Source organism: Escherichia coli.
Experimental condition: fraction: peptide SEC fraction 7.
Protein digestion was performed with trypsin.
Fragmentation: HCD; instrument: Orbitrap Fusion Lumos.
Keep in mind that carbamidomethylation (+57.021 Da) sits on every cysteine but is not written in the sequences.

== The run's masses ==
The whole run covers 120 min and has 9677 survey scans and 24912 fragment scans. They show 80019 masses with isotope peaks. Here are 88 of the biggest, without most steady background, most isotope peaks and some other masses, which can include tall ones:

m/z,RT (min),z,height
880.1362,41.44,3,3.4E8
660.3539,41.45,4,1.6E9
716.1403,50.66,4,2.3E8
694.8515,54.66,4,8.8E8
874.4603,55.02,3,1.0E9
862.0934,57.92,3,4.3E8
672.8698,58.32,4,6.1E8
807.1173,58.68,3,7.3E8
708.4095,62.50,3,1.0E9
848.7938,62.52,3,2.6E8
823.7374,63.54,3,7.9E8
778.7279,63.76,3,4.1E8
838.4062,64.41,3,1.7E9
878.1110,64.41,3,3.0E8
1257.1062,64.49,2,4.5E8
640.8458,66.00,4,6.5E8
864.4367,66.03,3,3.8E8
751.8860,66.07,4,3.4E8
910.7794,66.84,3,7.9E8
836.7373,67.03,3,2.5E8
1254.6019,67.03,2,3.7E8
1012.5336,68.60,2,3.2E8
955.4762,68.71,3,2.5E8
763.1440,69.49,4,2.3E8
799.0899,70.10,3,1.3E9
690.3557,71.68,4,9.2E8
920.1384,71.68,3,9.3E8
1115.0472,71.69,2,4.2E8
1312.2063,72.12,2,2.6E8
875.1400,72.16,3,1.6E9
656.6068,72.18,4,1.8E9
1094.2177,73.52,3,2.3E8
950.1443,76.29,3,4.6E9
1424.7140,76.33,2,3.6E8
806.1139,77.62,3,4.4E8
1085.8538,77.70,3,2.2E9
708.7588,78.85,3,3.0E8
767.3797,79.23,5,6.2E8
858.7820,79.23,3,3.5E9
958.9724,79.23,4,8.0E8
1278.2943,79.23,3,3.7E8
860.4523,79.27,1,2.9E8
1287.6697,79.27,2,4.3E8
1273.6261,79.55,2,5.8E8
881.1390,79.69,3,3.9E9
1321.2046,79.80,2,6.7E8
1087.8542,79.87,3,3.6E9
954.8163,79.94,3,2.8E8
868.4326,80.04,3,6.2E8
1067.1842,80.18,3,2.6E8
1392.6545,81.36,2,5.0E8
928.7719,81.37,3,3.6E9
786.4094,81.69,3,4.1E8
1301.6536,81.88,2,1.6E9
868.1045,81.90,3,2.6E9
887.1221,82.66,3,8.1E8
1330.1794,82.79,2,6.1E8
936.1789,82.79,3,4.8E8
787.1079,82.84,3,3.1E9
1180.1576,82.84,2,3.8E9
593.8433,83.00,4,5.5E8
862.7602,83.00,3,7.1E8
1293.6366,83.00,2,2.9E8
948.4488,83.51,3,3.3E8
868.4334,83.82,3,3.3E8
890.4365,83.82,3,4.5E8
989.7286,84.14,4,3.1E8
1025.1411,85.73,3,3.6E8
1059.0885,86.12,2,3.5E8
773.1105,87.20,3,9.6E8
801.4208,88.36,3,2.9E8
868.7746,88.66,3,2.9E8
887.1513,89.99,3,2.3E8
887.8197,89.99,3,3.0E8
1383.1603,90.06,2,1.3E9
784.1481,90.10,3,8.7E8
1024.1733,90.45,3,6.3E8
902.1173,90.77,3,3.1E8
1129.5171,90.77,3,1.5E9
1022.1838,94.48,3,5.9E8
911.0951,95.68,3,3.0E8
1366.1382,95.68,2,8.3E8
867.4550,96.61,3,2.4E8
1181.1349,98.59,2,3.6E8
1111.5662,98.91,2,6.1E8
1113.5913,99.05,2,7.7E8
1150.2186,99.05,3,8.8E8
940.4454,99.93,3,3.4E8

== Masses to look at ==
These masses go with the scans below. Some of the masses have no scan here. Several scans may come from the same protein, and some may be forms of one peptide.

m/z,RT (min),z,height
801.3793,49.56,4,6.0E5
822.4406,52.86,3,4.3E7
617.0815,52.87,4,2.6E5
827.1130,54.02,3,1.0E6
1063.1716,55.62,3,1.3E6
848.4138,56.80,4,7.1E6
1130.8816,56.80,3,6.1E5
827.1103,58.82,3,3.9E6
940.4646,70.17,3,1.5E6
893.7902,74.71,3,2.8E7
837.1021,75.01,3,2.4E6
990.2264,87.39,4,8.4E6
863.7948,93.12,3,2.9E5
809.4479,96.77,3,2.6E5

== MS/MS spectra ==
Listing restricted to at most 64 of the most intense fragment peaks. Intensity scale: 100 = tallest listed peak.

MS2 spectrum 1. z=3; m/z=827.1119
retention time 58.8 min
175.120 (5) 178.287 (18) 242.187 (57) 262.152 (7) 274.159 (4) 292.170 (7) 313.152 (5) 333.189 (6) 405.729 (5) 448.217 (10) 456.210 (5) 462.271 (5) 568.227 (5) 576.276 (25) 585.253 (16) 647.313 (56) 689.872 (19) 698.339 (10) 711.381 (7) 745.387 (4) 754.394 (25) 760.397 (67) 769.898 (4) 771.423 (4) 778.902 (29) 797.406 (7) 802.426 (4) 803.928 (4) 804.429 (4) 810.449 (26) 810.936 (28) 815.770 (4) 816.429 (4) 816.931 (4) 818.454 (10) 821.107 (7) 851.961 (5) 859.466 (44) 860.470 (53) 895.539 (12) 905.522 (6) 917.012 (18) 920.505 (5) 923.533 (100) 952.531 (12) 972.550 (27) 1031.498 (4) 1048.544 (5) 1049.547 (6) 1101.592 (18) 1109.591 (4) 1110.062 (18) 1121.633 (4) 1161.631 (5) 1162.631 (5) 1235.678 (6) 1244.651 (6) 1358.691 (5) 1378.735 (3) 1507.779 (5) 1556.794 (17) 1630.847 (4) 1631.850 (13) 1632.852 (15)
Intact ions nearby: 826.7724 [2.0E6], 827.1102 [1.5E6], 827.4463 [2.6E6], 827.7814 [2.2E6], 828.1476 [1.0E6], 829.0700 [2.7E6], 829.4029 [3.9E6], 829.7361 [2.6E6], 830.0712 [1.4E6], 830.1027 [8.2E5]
Sequence: EGTRPAVVIPTNE(me)ELVIAQDASR, probability 0.90
What each peak is:
175.120 (5)[y1] 178.287 (18)[none] 242.187 (57)[none] 262.152 (7)[y2] 274.159 (4)[none] 292.170 (7)[none] 313.152 (5)[internal PTN] 333.189 (6)[y3] 405.729 (5)[b8^2+] 448.217 (10)[y4] 456.210 (5)[internal PTNE(me)] 462.271 (5)[b9^2+] 568.227 (5)[none] 576.276 (25)[y5] 585.253 (16)[internal PTNE(me)E] 647.313 (56)[y6] 689.872 (19)[b13^2+] 698.339 (10)[internal PTNE(me)EL] 711.381 (7)[b7] 745.387 (4)[b14-H2O^2+] 754.394 (25)[b14^2+] 760.397 (67)[y7] 769.898 (4)[y14-H2O^2+] 771.423 (4)[none] 778.902 (29)[y14^2+] 797.406 (7)[none] 802.426 (4)[b15-NH3^2+] 803.928 (4)[none] 804.429 (4)[none] 810.449 (26)[b8] 810.936 (28)[b15^2+] 815.770 (4)[none] 816.429 (4)[none] 816.931 (4)[none] 818.454 (10)[none] 821.107 (7)[prec-H2O^3+] 851.961 (5)[b16-NH3^2+] 859.466 (44)[y8] 860.470 (53)[b16^2+] 895.539 (12)[a9] 905.522 (6)[b9-H2O] 917.012 (18)[b17^2+] 920.505 (5)[none] 923.533 (100)[b9] 952.531 (12)[b18^2+] 972.550 (27)[y9] 1031.498 (4)[none] 1048.544 (5)[none] 1049.547 (6)[none] 1101.592 (18)[y10] 1109.591 (4)[b21^2+] 1110.062 (18)[none] 1121.633 (4)[b11] 1161.631 (5)[none] 1162.631 (5)[none] 1235.678 (6)[b12] 1244.651 (6)[y11] 1358.691 (5)[y12] 1378.735 (3)[b13] 1507.779 (5)[b14] 1556.794 (17)[y14] 1630.847 (4)[none] 1631.850 (13)[none] 1632.852 (15)[none]

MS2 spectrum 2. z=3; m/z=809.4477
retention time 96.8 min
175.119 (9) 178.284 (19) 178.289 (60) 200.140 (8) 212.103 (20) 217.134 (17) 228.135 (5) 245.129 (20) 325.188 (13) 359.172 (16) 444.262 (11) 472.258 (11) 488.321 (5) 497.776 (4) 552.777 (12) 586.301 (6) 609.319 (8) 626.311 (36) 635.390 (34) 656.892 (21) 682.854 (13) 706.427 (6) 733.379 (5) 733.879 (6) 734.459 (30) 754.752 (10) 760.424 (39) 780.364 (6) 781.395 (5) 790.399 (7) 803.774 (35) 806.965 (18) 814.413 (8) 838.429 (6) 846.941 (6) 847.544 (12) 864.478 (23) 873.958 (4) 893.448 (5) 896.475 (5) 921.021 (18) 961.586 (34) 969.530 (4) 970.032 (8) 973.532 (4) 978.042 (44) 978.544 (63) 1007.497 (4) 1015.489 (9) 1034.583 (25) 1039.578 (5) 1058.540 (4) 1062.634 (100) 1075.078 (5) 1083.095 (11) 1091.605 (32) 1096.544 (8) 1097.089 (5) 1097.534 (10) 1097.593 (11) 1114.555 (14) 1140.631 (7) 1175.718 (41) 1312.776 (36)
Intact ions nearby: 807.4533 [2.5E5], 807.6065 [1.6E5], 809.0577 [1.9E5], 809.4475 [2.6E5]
Sequence: FPNLNLDNSVHITNLVFSILR, probability 0.90 or PFNLNLDNSVHITNLVFSILR, probability 0.10
What each peak is (best match):
175.119 (9)[y1] 178.284 (19)[none] 178.289 (60)[none] 200.140 (8)[internal NL-CO] 212.103 (20)[internal PN] 217.134 (17)[a2] 228.135 (5)[internal NL] 245.129 (20)[b2] 325.188 (13)[internal PNL] 359.172 (16)[b3] 444.262 (11)[a4] 472.258 (11)[b4] 488.321 (5)[y4] 497.776 (4)[none] 552.777 (12)[none] 586.301 (6)[b5] 609.319 (8)[none] 626.311 (36)[b11^2+] 635.390 (34)[y5] 656.892 (21)[y11^2+] 682.854 (13)[b12^2+] 706.427 (6)[y12^2+] 733.379 (5)[b13^2+] 733.879 (6)[b13^2+ M+1] 734.459 (30)[y6] 754.752 (10)[none] 760.424 (39)[y20^3+] 780.364 (6)[none] 781.395 (5)[b14-H2O^2+] 790.399 (7)[b14^2+] 803.774 (35)[prec-NH3^3+] 806.965 (18)[y14^2+] 814.413 (8)[b7] 838.429 (6)[b15-NH3^2+] 846.941 (6)[b15^2+] 847.544 (12)[y7] 864.478 (23)[y15^2+] 873.958 (4)[none] 893.448 (5)[none] 896.475 (5)[b16^2+] 921.021 (18)[y16^2+] 961.586 (34)[y8] 969.530 (4)[y17-NH3^2+] 970.032 (8)[y17-NH3^2+ M+1] 973.532 (4)[none] 978.042 (44)[y17^2+] 978.544 (63)[y17^2+ M+1] 1007.497 (4)[none] 1015.489 (9)[b9] 1034.583 (25)[y18^2+] 1039.578 (5)[none] 1058.540 (4)[none] 1062.634 (100)[y9] 1075.078 (5)[none] 1083.095 (11)[y19-NH3^2+] 1091.605 (32)[y19^2+] 1096.544 (8)[b10-H2O] 1097.089 (5)[none] 1097.534 (10)[b10-NH3] 1097.593 (11)[none] 1114.555 (14)[b10] 1140.631 (7)[none] 1175.718 (41)[y10] 1312.776 (36)[y11]

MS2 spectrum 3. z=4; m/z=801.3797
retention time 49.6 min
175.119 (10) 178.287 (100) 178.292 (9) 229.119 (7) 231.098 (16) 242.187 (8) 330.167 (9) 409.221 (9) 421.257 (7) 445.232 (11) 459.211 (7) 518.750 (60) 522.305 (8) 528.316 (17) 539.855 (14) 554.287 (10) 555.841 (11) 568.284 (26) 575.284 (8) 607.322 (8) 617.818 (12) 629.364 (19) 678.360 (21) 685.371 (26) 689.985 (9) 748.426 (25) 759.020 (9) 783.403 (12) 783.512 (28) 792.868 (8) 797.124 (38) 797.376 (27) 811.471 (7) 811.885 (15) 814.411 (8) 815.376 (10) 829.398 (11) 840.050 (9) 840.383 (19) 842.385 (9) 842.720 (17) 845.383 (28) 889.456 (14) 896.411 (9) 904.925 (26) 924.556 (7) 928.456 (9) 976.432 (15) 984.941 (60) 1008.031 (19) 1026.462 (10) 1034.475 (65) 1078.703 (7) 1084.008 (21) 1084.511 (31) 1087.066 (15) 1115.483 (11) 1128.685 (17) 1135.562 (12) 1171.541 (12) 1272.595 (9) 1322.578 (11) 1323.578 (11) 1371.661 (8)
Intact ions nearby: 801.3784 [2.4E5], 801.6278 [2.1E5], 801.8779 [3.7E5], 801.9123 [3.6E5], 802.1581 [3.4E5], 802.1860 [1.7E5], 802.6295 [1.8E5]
Sequence: ALHVGEAPNM(ox)VVCWGGHSINENEYLYAR, probability 0.99
What each peak is:
175.119 (10)[y1] 178.287 (100)[none] 178.292 (9)[none] 229.119 (7)[none] 231.098 (16)[none] 242.187 (8)[none] 330.167 (9)[none] 409.221 (9)[y3] 421.257 (7)[b4] 445.232 (11)[b9^2+] 459.211 (7)[none] 518.750 (60)[b10^2+] 522.305 (8)[y4] 528.316 (17)[none] 539.855 (14)[none] 554.287 (10)[none] 555.841 (11)[none] 568.284 (26)[b11^2+] 575.284 (8)[none] 607.322 (8)[b6] 617.818 (12)[b12^2+] 629.364 (19)[none] 678.360 (21)[b7] 685.371 (26)[y5] 689.985 (9)[y17^3+] 748.426 (25)[none] 759.020 (9)[b21^3+] 783.403 (12)[none] 783.512 (28)[none] 792.868 (8)[none] 797.124 (38)[prec-NH3^4+] 797.376 (27)[prec-NH3^4+ M+1] 811.471 (7)[none] 811.885 (15)[y14^2+] 814.411 (8)[y6] 815.376 (10)[none] 829.398 (11)[none] 840.050 (9)[b23^3+] 840.383 (19)[b23^3+ M+1] 842.385 (9)[y21^3+] 842.720 (17)[y21^3+ M+1] 845.383 (28)[none] 889.456 (14)[b9] 896.411 (9)[y15-NH3^2+] 904.925 (26)[y15^2+] 924.556 (7)[none] 928.456 (9)[y7] 976.432 (15)[y16-NH3^2+] 984.941 (60)[y16^2+] 1008.031 (19)[none] 1026.462 (10)[none] 1034.475 (65)[y17^2+] 1078.703 (7)[none] 1084.008 (21)[y18^2+] 1084.511 (31)[y18^2+ M+1] 1087.066 (15)[none] 1115.483 (11)[none] 1128.685 (17)[none] 1135.562 (12)[b11] 1171.541 (12)[y9] 1272.595 (9)[none] 1322.578 (11)[none] 1323.578 (11)[none] 1371.661 (8)[y11]

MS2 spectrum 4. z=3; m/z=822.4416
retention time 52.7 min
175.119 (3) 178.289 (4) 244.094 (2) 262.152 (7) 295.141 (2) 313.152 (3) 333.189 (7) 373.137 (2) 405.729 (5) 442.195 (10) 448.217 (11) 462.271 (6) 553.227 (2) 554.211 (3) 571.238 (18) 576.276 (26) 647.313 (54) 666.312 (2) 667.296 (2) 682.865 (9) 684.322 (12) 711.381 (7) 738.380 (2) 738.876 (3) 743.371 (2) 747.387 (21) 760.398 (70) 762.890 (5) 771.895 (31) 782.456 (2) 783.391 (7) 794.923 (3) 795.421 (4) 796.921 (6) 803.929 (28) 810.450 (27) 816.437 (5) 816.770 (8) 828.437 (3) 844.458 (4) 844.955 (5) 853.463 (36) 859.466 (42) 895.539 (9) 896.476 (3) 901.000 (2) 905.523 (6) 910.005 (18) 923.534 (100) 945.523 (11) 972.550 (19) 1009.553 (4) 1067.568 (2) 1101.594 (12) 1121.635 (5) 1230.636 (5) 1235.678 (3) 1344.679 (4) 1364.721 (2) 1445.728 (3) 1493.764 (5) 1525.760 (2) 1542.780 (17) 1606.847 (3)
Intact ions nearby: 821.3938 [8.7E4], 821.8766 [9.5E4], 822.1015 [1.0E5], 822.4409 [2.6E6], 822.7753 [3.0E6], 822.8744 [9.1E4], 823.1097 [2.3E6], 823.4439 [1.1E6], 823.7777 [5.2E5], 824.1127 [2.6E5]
Against scan 1, the neutral mass is about 14.01 Da lighter. Recurring here: that scan's y3, y4, y5, y6, y7, y8, y9 and y10. Shifted by that mass, divided by the ion's charge: scan 1's b13 to 1364.721, b13^2+ to 682.865, b14 to 1493.764, b14^2+ to 747.387, b15^2+ to 803.929.
Sequence: EGTRPAVVIPTNEELVIAQDASR, probability 0.99
What each peak is:
175.119 (3)[y1] 178.289 (4)[none] 244.094 (2)[internal NE] 262.152 (7)[y2] 295.141 (2)[internal PTN-H2O] 313.152 (3)[internal PTN] 333.189 (7)[y3] 373.137 (2)[internal NEE] 405.729 (5)[b8^2+] 442.195 (10)[internal PTNE] 448.217 (11)[y4] 462.271 (6)[b9^2+] 553.227 (2)[none] 554.211 (3)[none] 571.238 (18)[internal PTNEE] 576.276 (26)[y5] 647.313 (54)[y6] 666.312 (2)[none] 667.296 (2)[none] 682.865 (9)[b13^2+] 684.322 (12)[internal PTNEEL] 711.381 (7)[b7] 738.380 (2)[b14-H2O^2+] 738.876 (3)[b14-NH3^2+] 743.371 (2)[y7-NH3] 747.387 (21)[b14^2+] 760.398 (70)[y7] 762.890 (5)[y14-H2O^2+] 771.895 (31)[y14^2+] 782.456 (2)[a8] 783.391 (7)[none] 794.923 (3)[b15-H2O^2+] 795.421 (4)[b15-NH3^2+] 796.921 (6)[none] 803.929 (28)[b15^2+] 810.450 (27)[b8] 816.437 (5)[prec-H2O^3+] 816.770 (8)[prec-NH3^3+] 828.437 (3)[y15^2+] 844.458 (4)[b16-H2O^2+] 844.955 (5)[b16-NH3^2+] 853.463 (36)[b16^2+] 859.466 (42)[y8] 895.539 (9)[a9] 896.476 (3)[none] 901.000 (2)[b17-H2O^2+] 905.523 (6)[b9-H2O] 910.005 (18)[b17^2+] 923.534 (100)[b9] 945.523 (11)[b18^2+] 972.550 (19)[y9] 1009.553 (4)[b19^2+] 1067.568 (2)[none] 1101.594 (12)[y10] 1121.635 (5)[b11] 1230.636 (5)[y11] 1235.678 (3)[b12] 1344.679 (4)[y12] 1364.721 (2)[b13] 1445.728 (3)[y13] 1493.764 (5)[b14] 1525.760 (2)[y14-NH3] 1542.780 (17)[y14] 1606.847 (3)[b15]

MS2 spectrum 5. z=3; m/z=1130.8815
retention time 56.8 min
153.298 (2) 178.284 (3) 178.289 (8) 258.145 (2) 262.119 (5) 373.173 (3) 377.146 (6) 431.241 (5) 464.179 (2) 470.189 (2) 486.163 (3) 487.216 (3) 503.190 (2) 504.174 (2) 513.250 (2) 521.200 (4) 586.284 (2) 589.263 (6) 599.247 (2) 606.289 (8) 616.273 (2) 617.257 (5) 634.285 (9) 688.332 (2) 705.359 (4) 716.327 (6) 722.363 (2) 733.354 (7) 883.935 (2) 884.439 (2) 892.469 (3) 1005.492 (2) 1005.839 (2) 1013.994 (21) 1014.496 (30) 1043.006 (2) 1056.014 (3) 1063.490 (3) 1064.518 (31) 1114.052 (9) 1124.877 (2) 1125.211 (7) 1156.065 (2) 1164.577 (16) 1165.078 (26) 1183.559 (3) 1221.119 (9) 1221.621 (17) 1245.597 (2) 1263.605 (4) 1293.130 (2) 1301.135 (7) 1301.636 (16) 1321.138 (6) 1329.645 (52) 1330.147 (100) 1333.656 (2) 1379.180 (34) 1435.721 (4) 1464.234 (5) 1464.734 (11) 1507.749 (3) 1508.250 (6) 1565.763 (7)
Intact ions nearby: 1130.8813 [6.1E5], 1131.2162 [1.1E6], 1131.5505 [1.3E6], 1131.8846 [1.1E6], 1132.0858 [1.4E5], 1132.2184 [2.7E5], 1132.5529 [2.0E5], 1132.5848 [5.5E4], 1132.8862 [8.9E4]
Sequence: FNDSGIVGCLTVTPYYNRPSQEGLYQHFK, probability 0.99
What each peak is:
153.298 (2)[none] 178.284 (3)[none] 178.289 (8)[none] 258.145 (2)[internal SGI] 262.119 (5)[b2] 373.173 (3)[internal DSGI] 377.146 (6)[b3] 431.241 (5)[y3] 464.179 (2)[b4] 470.189 (2)[none] 486.163 (3)[none] 487.216 (3)[none] 503.190 (2)[b5-H2O] 504.174 (2)[b5-NH3] 513.250 (2)[none] 521.200 (4)[b5] 586.284 (2)[none] 589.263 (6)[none] 599.247 (2)[none] 606.289 (8)[a6] 616.273 (2)[b6-H2O] 617.257 (5)[b6-NH3] 634.285 (9)[b6] 688.332 (2)[none] 705.359 (4)[a7] 716.327 (6)[b7-NH3] 722.363 (2)[y5] 733.354 (7)[b7] 883.935 (2)[y14^2+] 884.439 (2)[y14^2+ M+1] 892.469 (3)[y7] 1005.492 (2)[none] 1005.839 (2)[none] 1013.994 (21)[y16^2+] 1014.496 (30)[y16^2+ M+1] 1043.006 (2)[none] 1056.014 (3)[y17-NH3^2+] 1063.490 (3)[b10] 1064.518 (31)[y17^2+] 1114.052 (9)[y18^2+] 1124.877 (2)[prec-H2O^3+] 1125.211 (7)[prec-NH3^3+] 1156.065 (2)[y19-NH3^2+] 1164.577 (16)[y19^2+] 1165.078 (26)[y19^2+ M+1] 1183.559 (3)[none] 1221.119 (9)[y20^2+] 1221.621 (17)[y20^2+ M+1] 1245.597 (2)[b12-H2O] 1263.605 (4)[b12] 1293.130 (2)[none] 1301.135 (7)[y21^2+] 1301.636 (16)[y21^2+ M+1] 1321.138 (6)[y22-NH3^2+] 1329.645 (52)[y22^2+] 1330.147 (100)[y22^2+ M+1] 1333.656 (2)[y11] 1379.180 (34)[y23^2+] 1435.721 (4)[y24^2+] 1464.234 (5)[y25^2+] 1464.734 (11)[y25^2+ M+1] 1507.749 (3)[y26^2+] 1508.250 (6)[y26^2+ M+1] 1565.763 (7)[none]

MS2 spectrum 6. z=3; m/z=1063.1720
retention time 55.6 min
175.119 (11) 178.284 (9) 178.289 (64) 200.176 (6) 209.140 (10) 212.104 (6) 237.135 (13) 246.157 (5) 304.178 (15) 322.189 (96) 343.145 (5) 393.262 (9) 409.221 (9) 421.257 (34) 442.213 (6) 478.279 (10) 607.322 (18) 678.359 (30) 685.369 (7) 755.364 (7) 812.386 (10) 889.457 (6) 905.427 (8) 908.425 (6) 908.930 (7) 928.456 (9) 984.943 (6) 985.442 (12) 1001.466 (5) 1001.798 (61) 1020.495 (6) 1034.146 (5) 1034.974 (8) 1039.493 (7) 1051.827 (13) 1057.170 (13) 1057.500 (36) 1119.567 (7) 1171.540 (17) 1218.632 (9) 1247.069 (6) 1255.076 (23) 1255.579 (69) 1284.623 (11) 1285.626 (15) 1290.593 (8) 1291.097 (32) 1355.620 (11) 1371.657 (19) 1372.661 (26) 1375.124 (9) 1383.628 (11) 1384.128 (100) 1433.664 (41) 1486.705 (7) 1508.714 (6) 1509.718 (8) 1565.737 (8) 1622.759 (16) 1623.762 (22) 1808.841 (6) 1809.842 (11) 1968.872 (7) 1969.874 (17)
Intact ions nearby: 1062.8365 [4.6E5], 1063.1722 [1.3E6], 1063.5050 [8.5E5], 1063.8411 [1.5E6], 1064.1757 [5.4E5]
Against scan 3, this peptide measures about 15.00 Da lighter. The peaks in common include scan 3's b4, b6, b7, b9, y1, y3, y5 and y7.
Sequence: ALHVGEAPNMVVCWGGHSIN(deam)ENEYLYAR, probability 0.50
What each peak is:
175.119 (11)[y1] 178.284 (9)[none] 178.289 (64)[none] 200.176 (6)[none] 209.140 (10)[internal HV-CO] 212.104 (6)[internal PN] 237.135 (13)[internal HV] 246.157 (5)[y2] 304.178 (15)[b3-H2O] 322.189 (96)[b3] 343.145 (5)[internal PNM] 393.262 (9)[a4] 409.221 (9)[y3] 421.257 (34)[b4] 442.213 (6)[internal PNMV] 478.279 (10)[b5] 607.322 (18)[b6] 678.359 (30)[b7] 685.369 (7)[y5] 755.364 (7)[y12^2+] 812.386 (10)[y14^2+] 889.457 (6)[b9] 905.427 (8)[y15^2+] 908.425 (6)[b17^2+] 908.930 (7)[b17^2+ M+1] 928.456 (9)[y7] 984.943 (6)[none] 985.442 (12)[y16^2+] 1001.466 (5)[none] 1001.798 (61)[y26^3+] 1020.495 (6)[b10] 1034.146 (5)[none] 1034.974 (8)[y17^2+] 1039.493 (7)[y8-H2O] 1051.827 (13)[none] 1057.170 (13)[prec-H2O^3+] 1057.500 (36)[y8] 1119.567 (7)[b11] 1171.540 (17)[none] 1218.632 (9)[b12] 1247.069 (6)[y21-NH3^2+] 1255.076 (23)[none] 1255.579 (69)[y21^2+] 1284.623 (11)[none] 1285.626 (15)[y10] 1290.593 (8)[none] 1291.097 (32)[y22^2+] 1355.620 (11)[y23^2+] 1371.657 (19)[none] 1372.661 (26)[y11] 1375.124 (9)[y24-H2O^2+] 1383.628 (11)[none] 1384.128 (100)[y24^2+] 1433.664 (41)[y25^2+] 1486.705 (7)[none] 1508.714 (6)[none] 1509.718 (8)[y12] 1565.737 (8)[none] 1622.759 (16)[none] 1623.762 (22)[y14] 1808.841 (6)[none] 1809.842 (11)[y15] 1968.872 (7)[none] 1969.874 (17)[y16]

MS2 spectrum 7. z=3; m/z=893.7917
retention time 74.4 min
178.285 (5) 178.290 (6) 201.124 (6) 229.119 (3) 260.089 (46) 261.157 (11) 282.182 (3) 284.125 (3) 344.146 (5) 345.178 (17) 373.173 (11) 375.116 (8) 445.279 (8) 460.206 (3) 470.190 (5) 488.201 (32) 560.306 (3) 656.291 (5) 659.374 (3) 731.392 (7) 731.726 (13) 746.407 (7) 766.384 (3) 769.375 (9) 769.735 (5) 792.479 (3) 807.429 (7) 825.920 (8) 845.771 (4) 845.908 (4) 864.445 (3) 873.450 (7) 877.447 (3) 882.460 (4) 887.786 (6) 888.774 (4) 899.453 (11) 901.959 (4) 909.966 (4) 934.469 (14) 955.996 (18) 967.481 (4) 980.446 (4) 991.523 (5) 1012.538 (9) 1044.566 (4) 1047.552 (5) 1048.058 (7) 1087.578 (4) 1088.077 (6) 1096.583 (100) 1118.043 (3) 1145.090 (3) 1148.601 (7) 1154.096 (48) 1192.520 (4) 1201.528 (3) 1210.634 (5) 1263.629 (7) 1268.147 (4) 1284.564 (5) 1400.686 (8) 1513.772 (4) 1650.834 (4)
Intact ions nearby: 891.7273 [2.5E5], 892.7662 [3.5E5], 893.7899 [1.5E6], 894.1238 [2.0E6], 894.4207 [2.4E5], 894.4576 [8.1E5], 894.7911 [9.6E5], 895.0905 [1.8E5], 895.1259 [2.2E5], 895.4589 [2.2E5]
Sequence: SGDIDPAIIFHLHDTLGMSVDAINK, probability 0.99
What each peak is:
178.285 (5)[none] 178.290 (6)[none] 201.124 (6)[internal DI-CO] 229.119 (3)[internal DI] 260.089 (46)[b3] 261.157 (11)[y2] 282.182 (3)[internal PAI] 284.125 (3)[internal DPA] 344.146 (5)[internal DID] 345.178 (17)[a4] 373.173 (11)[b4] 375.116 (8)[none] 445.279 (8)[y4] 460.206 (3)[a5] 470.190 (5)[b5-H2O] 488.201 (32)[b5] 560.306 (3)[y5] 656.291 (5)[b7] 659.374 (3)[y6] 731.392 (7)[none] 731.726 (13)[none] 746.407 (7)[y7] 766.384 (3)[b14^2+] 769.375 (9)[b8] 769.735 (5)[none] 792.479 (3)[none] 807.429 (7)[y22^3+] 825.920 (8)[y15^2+] 845.771 (4)[y23^3+] 845.908 (4)[none] 864.445 (3)[b9-H2O] 873.450 (7)[b16^2+] 877.447 (3)[y8] 882.460 (4)[b9] 887.786 (6)[prec-H2O^3+] 888.774 (4)[none] 899.453 (11)[y16^2+] 901.959 (4)[b17^2+] 909.966 (4)[none] 934.469 (14)[y9] 955.996 (18)[y17^2+] 967.481 (4)[b18^2+] 980.446 (4)[none] 991.523 (5)[none] 1012.538 (9)[y18^2+] 1044.566 (4)[none] 1047.552 (5)[y10] 1048.058 (7)[y19^2+] 1087.578 (4)[y20-H2O^2+] 1088.077 (6)[y20-NH3^2+] 1096.583 (100)[y20^2+] 1118.043 (3)[b21^2+] 1145.090 (3)[y21-H2O^2+] 1148.601 (7)[y11] 1154.096 (48)[y21^2+] 1192.520 (4)[none] 1201.528 (3)[none] 1210.634 (5)[y22^2+] 1263.629 (7)[y12] 1268.147 (4)[y23^2+] 1284.564 (5)[none] 1400.686 (8)[y13] 1513.772 (4)[y14] 1650.834 (4)[y15]

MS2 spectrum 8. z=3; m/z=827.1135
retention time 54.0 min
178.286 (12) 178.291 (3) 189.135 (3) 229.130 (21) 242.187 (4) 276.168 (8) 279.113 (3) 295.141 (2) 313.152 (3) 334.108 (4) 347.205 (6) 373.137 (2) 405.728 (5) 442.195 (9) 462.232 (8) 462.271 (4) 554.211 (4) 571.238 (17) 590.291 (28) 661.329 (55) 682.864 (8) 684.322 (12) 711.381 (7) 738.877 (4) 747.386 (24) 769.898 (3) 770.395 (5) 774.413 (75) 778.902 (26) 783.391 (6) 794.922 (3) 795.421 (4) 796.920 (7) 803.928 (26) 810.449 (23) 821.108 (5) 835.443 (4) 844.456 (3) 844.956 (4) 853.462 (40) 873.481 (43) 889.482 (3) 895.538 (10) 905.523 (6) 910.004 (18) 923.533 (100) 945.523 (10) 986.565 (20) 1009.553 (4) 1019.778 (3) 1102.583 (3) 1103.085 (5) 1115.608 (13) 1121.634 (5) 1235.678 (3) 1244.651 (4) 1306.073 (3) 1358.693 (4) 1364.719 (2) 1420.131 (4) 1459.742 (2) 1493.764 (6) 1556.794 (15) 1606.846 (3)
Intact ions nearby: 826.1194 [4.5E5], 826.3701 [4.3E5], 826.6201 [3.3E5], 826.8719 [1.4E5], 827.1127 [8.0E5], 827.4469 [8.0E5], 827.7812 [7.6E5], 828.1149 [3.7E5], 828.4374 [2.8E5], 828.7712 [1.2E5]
Same precursor as scan 1, but 5 min earlier. A modification may sit on another residue here, which would move the fragments between the two sites. Recurring here: scan 1's b9, b9^2+, b11, b12, y11, y12, y14 and y14^2+.
Sequence: EGTRPAVVIPTNEELVIAQDASR(me), probability 0.90
What each peak is:
178.286 (12)[none] 178.291 (3)[none] 189.135 (3)[y1] 229.130 (21)[none] 242.187 (4)[none] 276.168 (8)[y2] 279.113 (3)[none] 295.141 (2)[internal PTN-H2O] 313.152 (3)[internal PTN] 334.108 (4)[none] 347.205 (6)[y3] 373.137 (2)[internal NEE] 405.728 (5)[b8^2+] 442.195 (9)[internal PTNE] 462.232 (8)[y4] 462.271 (4)[b9^2+] 554.211 (4)[none] 571.238 (17)[internal PTNEE] 590.291 (28)[y5] 661.329 (55)[y6] 682.864 (8)[b13^2+] 684.322 (12)[internal PTNEEL] 711.381 (7)[b7] 738.877 (4)[b14-NH3^2+] 747.386 (24)[b14^2+] 769.898 (3)[y14-H2O^2+] 770.395 (5)[y14-NH3^2+] 774.413 (75)[y7] 778.902 (26)[y14^2+] 783.391 (6)[none] 794.922 (3)[b15-H2O^2+] 795.421 (4)[b15-NH3^2+] 796.920 (7)[none] 803.928 (26)[b15^2+] 810.449 (23)[b8] 821.108 (5)[prec-H2O^3+] 835.443 (4)[y15^2+] 844.456 (3)[b16-H2O^2+] 844.956 (4)[b16-NH3^2+] 853.462 (40)[b16^2+] 873.481 (43)[y8] 889.482 (3)[none] 895.538 (10)[a9] 905.523 (6)[b9-H2O] 910.004 (18)[b17^2+] 923.533 (100)[b9] 945.523 (10)[b18^2+] 986.565 (20)[y9] 1009.553 (4)[b19^2+] 1019.778 (3)[none] 1102.583 (3)[b21^2+] 1103.085 (5)[b21^2+ M+1] 1115.608 (13)[y10] 1121.634 (5)[b11] 1235.678 (3)[b12] 1244.651 (4)[y11] 1306.073 (3)[none] 1358.693 (4)[y12] 1364.719 (2)[b13] 1420.131 (4)[none] 1459.742 (2)[y13] 1493.764 (6)[b14] 1556.794 (15)[y14] 1606.846 (3)[b15]

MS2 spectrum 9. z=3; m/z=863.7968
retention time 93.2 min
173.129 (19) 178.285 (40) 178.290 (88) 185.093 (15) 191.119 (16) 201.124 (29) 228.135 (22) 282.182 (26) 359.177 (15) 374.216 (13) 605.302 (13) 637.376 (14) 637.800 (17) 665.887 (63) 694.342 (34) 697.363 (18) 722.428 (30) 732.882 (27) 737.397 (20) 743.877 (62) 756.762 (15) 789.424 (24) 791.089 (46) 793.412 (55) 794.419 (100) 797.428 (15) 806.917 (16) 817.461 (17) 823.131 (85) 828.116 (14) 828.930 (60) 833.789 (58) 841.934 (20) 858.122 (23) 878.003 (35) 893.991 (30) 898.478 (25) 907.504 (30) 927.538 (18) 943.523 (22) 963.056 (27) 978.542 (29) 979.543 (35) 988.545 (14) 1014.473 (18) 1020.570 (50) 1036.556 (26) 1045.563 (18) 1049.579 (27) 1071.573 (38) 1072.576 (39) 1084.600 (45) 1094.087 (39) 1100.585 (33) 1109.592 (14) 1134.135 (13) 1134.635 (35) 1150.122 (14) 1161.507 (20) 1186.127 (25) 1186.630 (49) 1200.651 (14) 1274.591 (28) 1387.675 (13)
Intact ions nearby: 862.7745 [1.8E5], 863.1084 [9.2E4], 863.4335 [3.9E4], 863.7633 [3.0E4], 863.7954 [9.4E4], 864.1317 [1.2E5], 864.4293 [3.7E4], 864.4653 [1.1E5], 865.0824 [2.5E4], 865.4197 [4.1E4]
Sequence: FAPSPSGELHFGSLIAALGSYLQAR, probability 0.90
What each peak is:
173.129 (19)[none] 178.285 (40)[none] 178.290 (88)[none] 185.093 (15)[none] 191.119 (16)[a2] 201.124 (29)[none] 228.135 (22)[none] 282.182 (26)[none] 359.177 (15)[none] 374.216 (13)[y3] 605.302 (13)[none] 637.376 (14)[none] 637.800 (17)[none] 665.887 (63)[none] 694.342 (34)[none] 697.363 (18)[none] 722.428 (30)[none] 732.882 (27)[none] 737.397 (20)[y6] 743.877 (62)[none] 756.762 (15)[none] 789.424 (24)[none] 791.089 (46)[y23^3+] 793.412 (55)[none] 794.419 (100)[y7] 797.428 (15)[none] 806.917 (16)[none] 817.461 (17)[none] 823.131 (85)[none] 828.116 (14)[none] 828.930 (60)[none] 833.789 (58)[none] 841.934 (20)[b17^2+] 858.122 (23)[prec-NH3^3+] 878.003 (35)[none] 893.991 (30)[none] 898.478 (25)[b18^2+] 907.504 (30)[y8] 927.538 (18)[none] 943.523 (22)[none] 963.056 (27)[none] 978.542 (29)[y9] 979.543 (35)[y9 M+1] 988.545 (14)[none] 1014.473 (18)[none] 1020.570 (50)[none] 1036.556 (26)[y20-H2O^2+] 1045.563 (18)[y20^2+] 1049.579 (27)[y10] 1071.573 (38)[none] 1072.576 (39)[none] 1084.600 (45)[none] 1094.087 (39)[y21^2+] 1100.585 (33)[none] 1109.592 (14)[none] 1134.135 (13)[none] 1134.635 (35)[none] 1150.122 (14)[none] 1161.507 (20)[none] 1186.127 (25)[y23^2+] 1186.630 (49)[y23^2+ M+1] 1200.651 (14)[none] 1274.591 (28)[none] 1387.675 (13)[none]

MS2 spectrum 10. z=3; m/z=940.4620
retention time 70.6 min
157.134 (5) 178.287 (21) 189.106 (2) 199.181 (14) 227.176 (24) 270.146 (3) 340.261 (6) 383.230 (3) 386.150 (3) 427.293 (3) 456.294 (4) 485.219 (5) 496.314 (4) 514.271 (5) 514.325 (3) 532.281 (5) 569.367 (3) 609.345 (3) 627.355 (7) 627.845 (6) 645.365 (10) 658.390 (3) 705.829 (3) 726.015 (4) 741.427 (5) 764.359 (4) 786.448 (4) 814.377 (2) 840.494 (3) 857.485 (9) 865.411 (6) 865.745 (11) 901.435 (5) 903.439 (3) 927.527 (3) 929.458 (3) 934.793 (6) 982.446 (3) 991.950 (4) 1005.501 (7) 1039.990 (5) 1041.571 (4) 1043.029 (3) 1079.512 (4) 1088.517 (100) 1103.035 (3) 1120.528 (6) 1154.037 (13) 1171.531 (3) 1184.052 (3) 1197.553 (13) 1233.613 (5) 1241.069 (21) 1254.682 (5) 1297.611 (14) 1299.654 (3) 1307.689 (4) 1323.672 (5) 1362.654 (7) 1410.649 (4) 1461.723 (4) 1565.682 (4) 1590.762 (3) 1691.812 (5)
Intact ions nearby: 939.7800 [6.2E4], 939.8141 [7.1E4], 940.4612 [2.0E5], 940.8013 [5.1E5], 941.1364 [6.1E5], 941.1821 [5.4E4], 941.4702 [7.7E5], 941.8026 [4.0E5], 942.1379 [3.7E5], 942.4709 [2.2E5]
Sequence: ASYTM(ox)EFLKYDEAPSNVAQAVIEAR, probability 0.60
What each peak is:
157.134 (5)[none] 178.287 (21)[none] 189.106 (2)[none] 199.181 (14)[none] 227.176 (24)[none] 270.146 (3)[none] 340.261 (6)[none] 383.230 (3)[none] 386.150 (3)[none] 427.293 (3)[none] 456.294 (4)[none] 485.219 (5)[none] 496.314 (4)[none] 514.271 (5)[none] 514.325 (3)[none] 532.281 (5)[none] 569.367 (3)[none] 609.345 (3)[none] 627.355 (7)[none] 627.845 (6)[y12^2+] 645.365 (10)[none] 658.390 (3)[y6] 705.829 (3)[none] 726.015 (4)[none] 741.427 (5)[none] 764.359 (4)[none] 786.448 (4)[y7] 814.377 (2)[none] 840.494 (3)[none] 857.485 (9)[y8] 865.411 (6)[none] 865.745 (11)[none] 901.435 (5)[none] 903.439 (3)[none] 927.527 (3)[none] 929.458 (3)[none] 934.793 (6)[none] 982.446 (3)[none] 991.950 (4)[none] 1005.501 (7)[none] 1039.990 (5)[none] 1041.571 (4)[none] 1043.029 (3)[none] 1079.512 (4)[none] 1088.517 (100)[none] 1103.035 (3)[none] 1120.528 (6)[none] 1154.037 (13)[none] 1171.531 (3)[none] 1184.052 (3)[none] 1197.553 (13)[none] 1233.613 (5)[none] 1241.069 (21)[none] 1254.682 (5)[y12] 1297.611 (14)[none] 1299.654 (3)[none] 1307.689 (4)[none] 1323.672 (5)[none] 1362.654 (7)[none] 1410.649 (4)[none] 1461.723 (4)[none] 1565.682 (4)[b13] 1590.762 (3)[none] 1691.812 (5)[none]

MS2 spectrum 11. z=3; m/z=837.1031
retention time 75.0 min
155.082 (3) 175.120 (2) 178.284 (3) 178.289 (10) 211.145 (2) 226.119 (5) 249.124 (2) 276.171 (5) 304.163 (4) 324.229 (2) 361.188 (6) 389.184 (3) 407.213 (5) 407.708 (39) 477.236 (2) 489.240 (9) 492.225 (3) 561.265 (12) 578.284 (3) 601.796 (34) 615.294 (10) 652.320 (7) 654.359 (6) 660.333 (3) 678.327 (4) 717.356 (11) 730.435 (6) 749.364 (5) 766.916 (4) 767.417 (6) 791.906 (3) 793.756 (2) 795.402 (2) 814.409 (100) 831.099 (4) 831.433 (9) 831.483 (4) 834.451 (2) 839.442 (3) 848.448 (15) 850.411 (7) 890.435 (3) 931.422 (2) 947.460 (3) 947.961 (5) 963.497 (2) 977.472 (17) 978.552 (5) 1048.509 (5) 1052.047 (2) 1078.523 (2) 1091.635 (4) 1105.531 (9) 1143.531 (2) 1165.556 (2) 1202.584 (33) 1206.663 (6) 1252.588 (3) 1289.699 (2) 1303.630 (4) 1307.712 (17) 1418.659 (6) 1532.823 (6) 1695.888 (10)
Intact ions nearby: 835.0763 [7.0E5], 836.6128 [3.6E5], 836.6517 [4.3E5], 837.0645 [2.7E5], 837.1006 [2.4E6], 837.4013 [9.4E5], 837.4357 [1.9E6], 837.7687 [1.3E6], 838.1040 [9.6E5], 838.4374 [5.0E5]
Sequence: FKMPIITFIDTPGAYPGVGAEER, probability 0.99
What each peak is:
155.082 (3)[internal PG] 175.120 (2)[y1] 178.284 (3)[none] 178.289 (10)[none] 211.145 (2)[internal PI] 226.119 (5)[internal PGA] 249.124 (2)[internal TF] 276.171 (5)[b2] 304.163 (4)[y2] 324.229 (2)[internal PII] 361.188 (6)[none] 389.184 (3)[internal PGAY] 407.213 (5)[b3] 407.708 (39)[y8^2+] 477.236 (2)[internal TFID] 489.240 (9)[y9^2+] 492.225 (3)[none] 561.265 (12)[y5] 578.284 (3)[none] 601.796 (34)[y12^2+] 615.294 (10)[none] 652.320 (7)[y13^2+] 654.359 (6)[b11^2+] 660.333 (3)[y6] 678.327 (4)[none] 717.356 (11)[y7] 730.435 (6)[b6] 749.364 (5)[none] 766.916 (4)[b14^2+] 767.417 (6)[b14^2+ M+1] 791.906 (3)[none] 793.756 (2)[none] 795.402 (2)[none] 814.409 (100)[y8] 831.099 (4)[prec-H2O^3+] 831.433 (9)[prec-NH3^3+] 831.483 (4)[b7] 834.451 (2)[none] 839.442 (3)[b15-H2O^2+] 848.448 (15)[b15^2+] 850.411 (7)[none] 890.435 (3)[y17^2+] 931.422 (2)[none] 947.460 (3)[none] 947.961 (5)[none] 963.497 (2)[none] 977.472 (17)[y9] 978.552 (5)[b8] 1048.509 (5)[y10] 1052.047 (2)[y20^2+] 1078.523 (2)[none] 1091.635 (4)[b9] 1105.531 (9)[y11] 1143.531 (2)[none] 1165.556 (2)[none] 1202.584 (33)[y12] 1206.663 (6)[b10] 1252.588 (3)[none] 1289.699 (2)[b11-H2O] 1303.630 (4)[y13] 1307.712 (17)[b11] 1418.659 (6)[y14] 1532.823 (6)[b14] 1695.888 (10)[b15]

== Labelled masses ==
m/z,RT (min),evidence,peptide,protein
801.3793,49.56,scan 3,ALHVGEAPNM(ox)VVCWGGHSINENEYLYAR,ppnN
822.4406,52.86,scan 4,EGTRPAVVIPTNEELVIAQDASR,ackA
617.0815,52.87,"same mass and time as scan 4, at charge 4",EGTRPAVVIPTNEELVIAQDASR,ackA
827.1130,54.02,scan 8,EGTRPAVVIPTNEELVIAQDASR(me),ackA
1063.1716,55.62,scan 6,ALHVGEAPNMVVCWGGHSIN(deam)ENEYLYAR (uncertain),"ppnN, if the peptide is right"
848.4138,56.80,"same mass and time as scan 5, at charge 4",FNDSGIVGCLTVTPYYNRPSQEGLYQHFK,dapA
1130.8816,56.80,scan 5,FNDSGIVGCLTVTPYYNRPSQEGLYQHFK,dapA
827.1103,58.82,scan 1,EGTRPAVVIPTNE(me)ELVIAQDASR,ackA
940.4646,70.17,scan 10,ASYTM(ox)EFLKYDEAPSNVAQAVIEAR (uncertain),"fusA, if the peptide is right"
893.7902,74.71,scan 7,SGDIDPAIIFHLHDTLGMSVDAINK,ackA
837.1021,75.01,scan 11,FKMPIITFIDTPGAYPGVGAEER,accA
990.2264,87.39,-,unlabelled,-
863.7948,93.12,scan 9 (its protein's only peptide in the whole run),FAPSPSGELHFGSLIAALGSYLQAR,gluQ (rests on one peptide)
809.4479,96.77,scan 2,FPNLNLDNSVHITNLVFSILR,ppnN

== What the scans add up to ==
- Scans 1, 4, 7 and 8: 2 peptides of Acetate kinase (ackA, P0A6A5). These scans cover residues 244-268 and 375-397 of its 400 residues.
- Scans 2 and 3: 2 peptides of Pyrimidine/purine nucleotide 5'-monophosphate nucleosidase (ppnN, P0ADS0). These scans cover residues 117-137 and 141-168 of its 454 residues. Scan 6 may belong here too.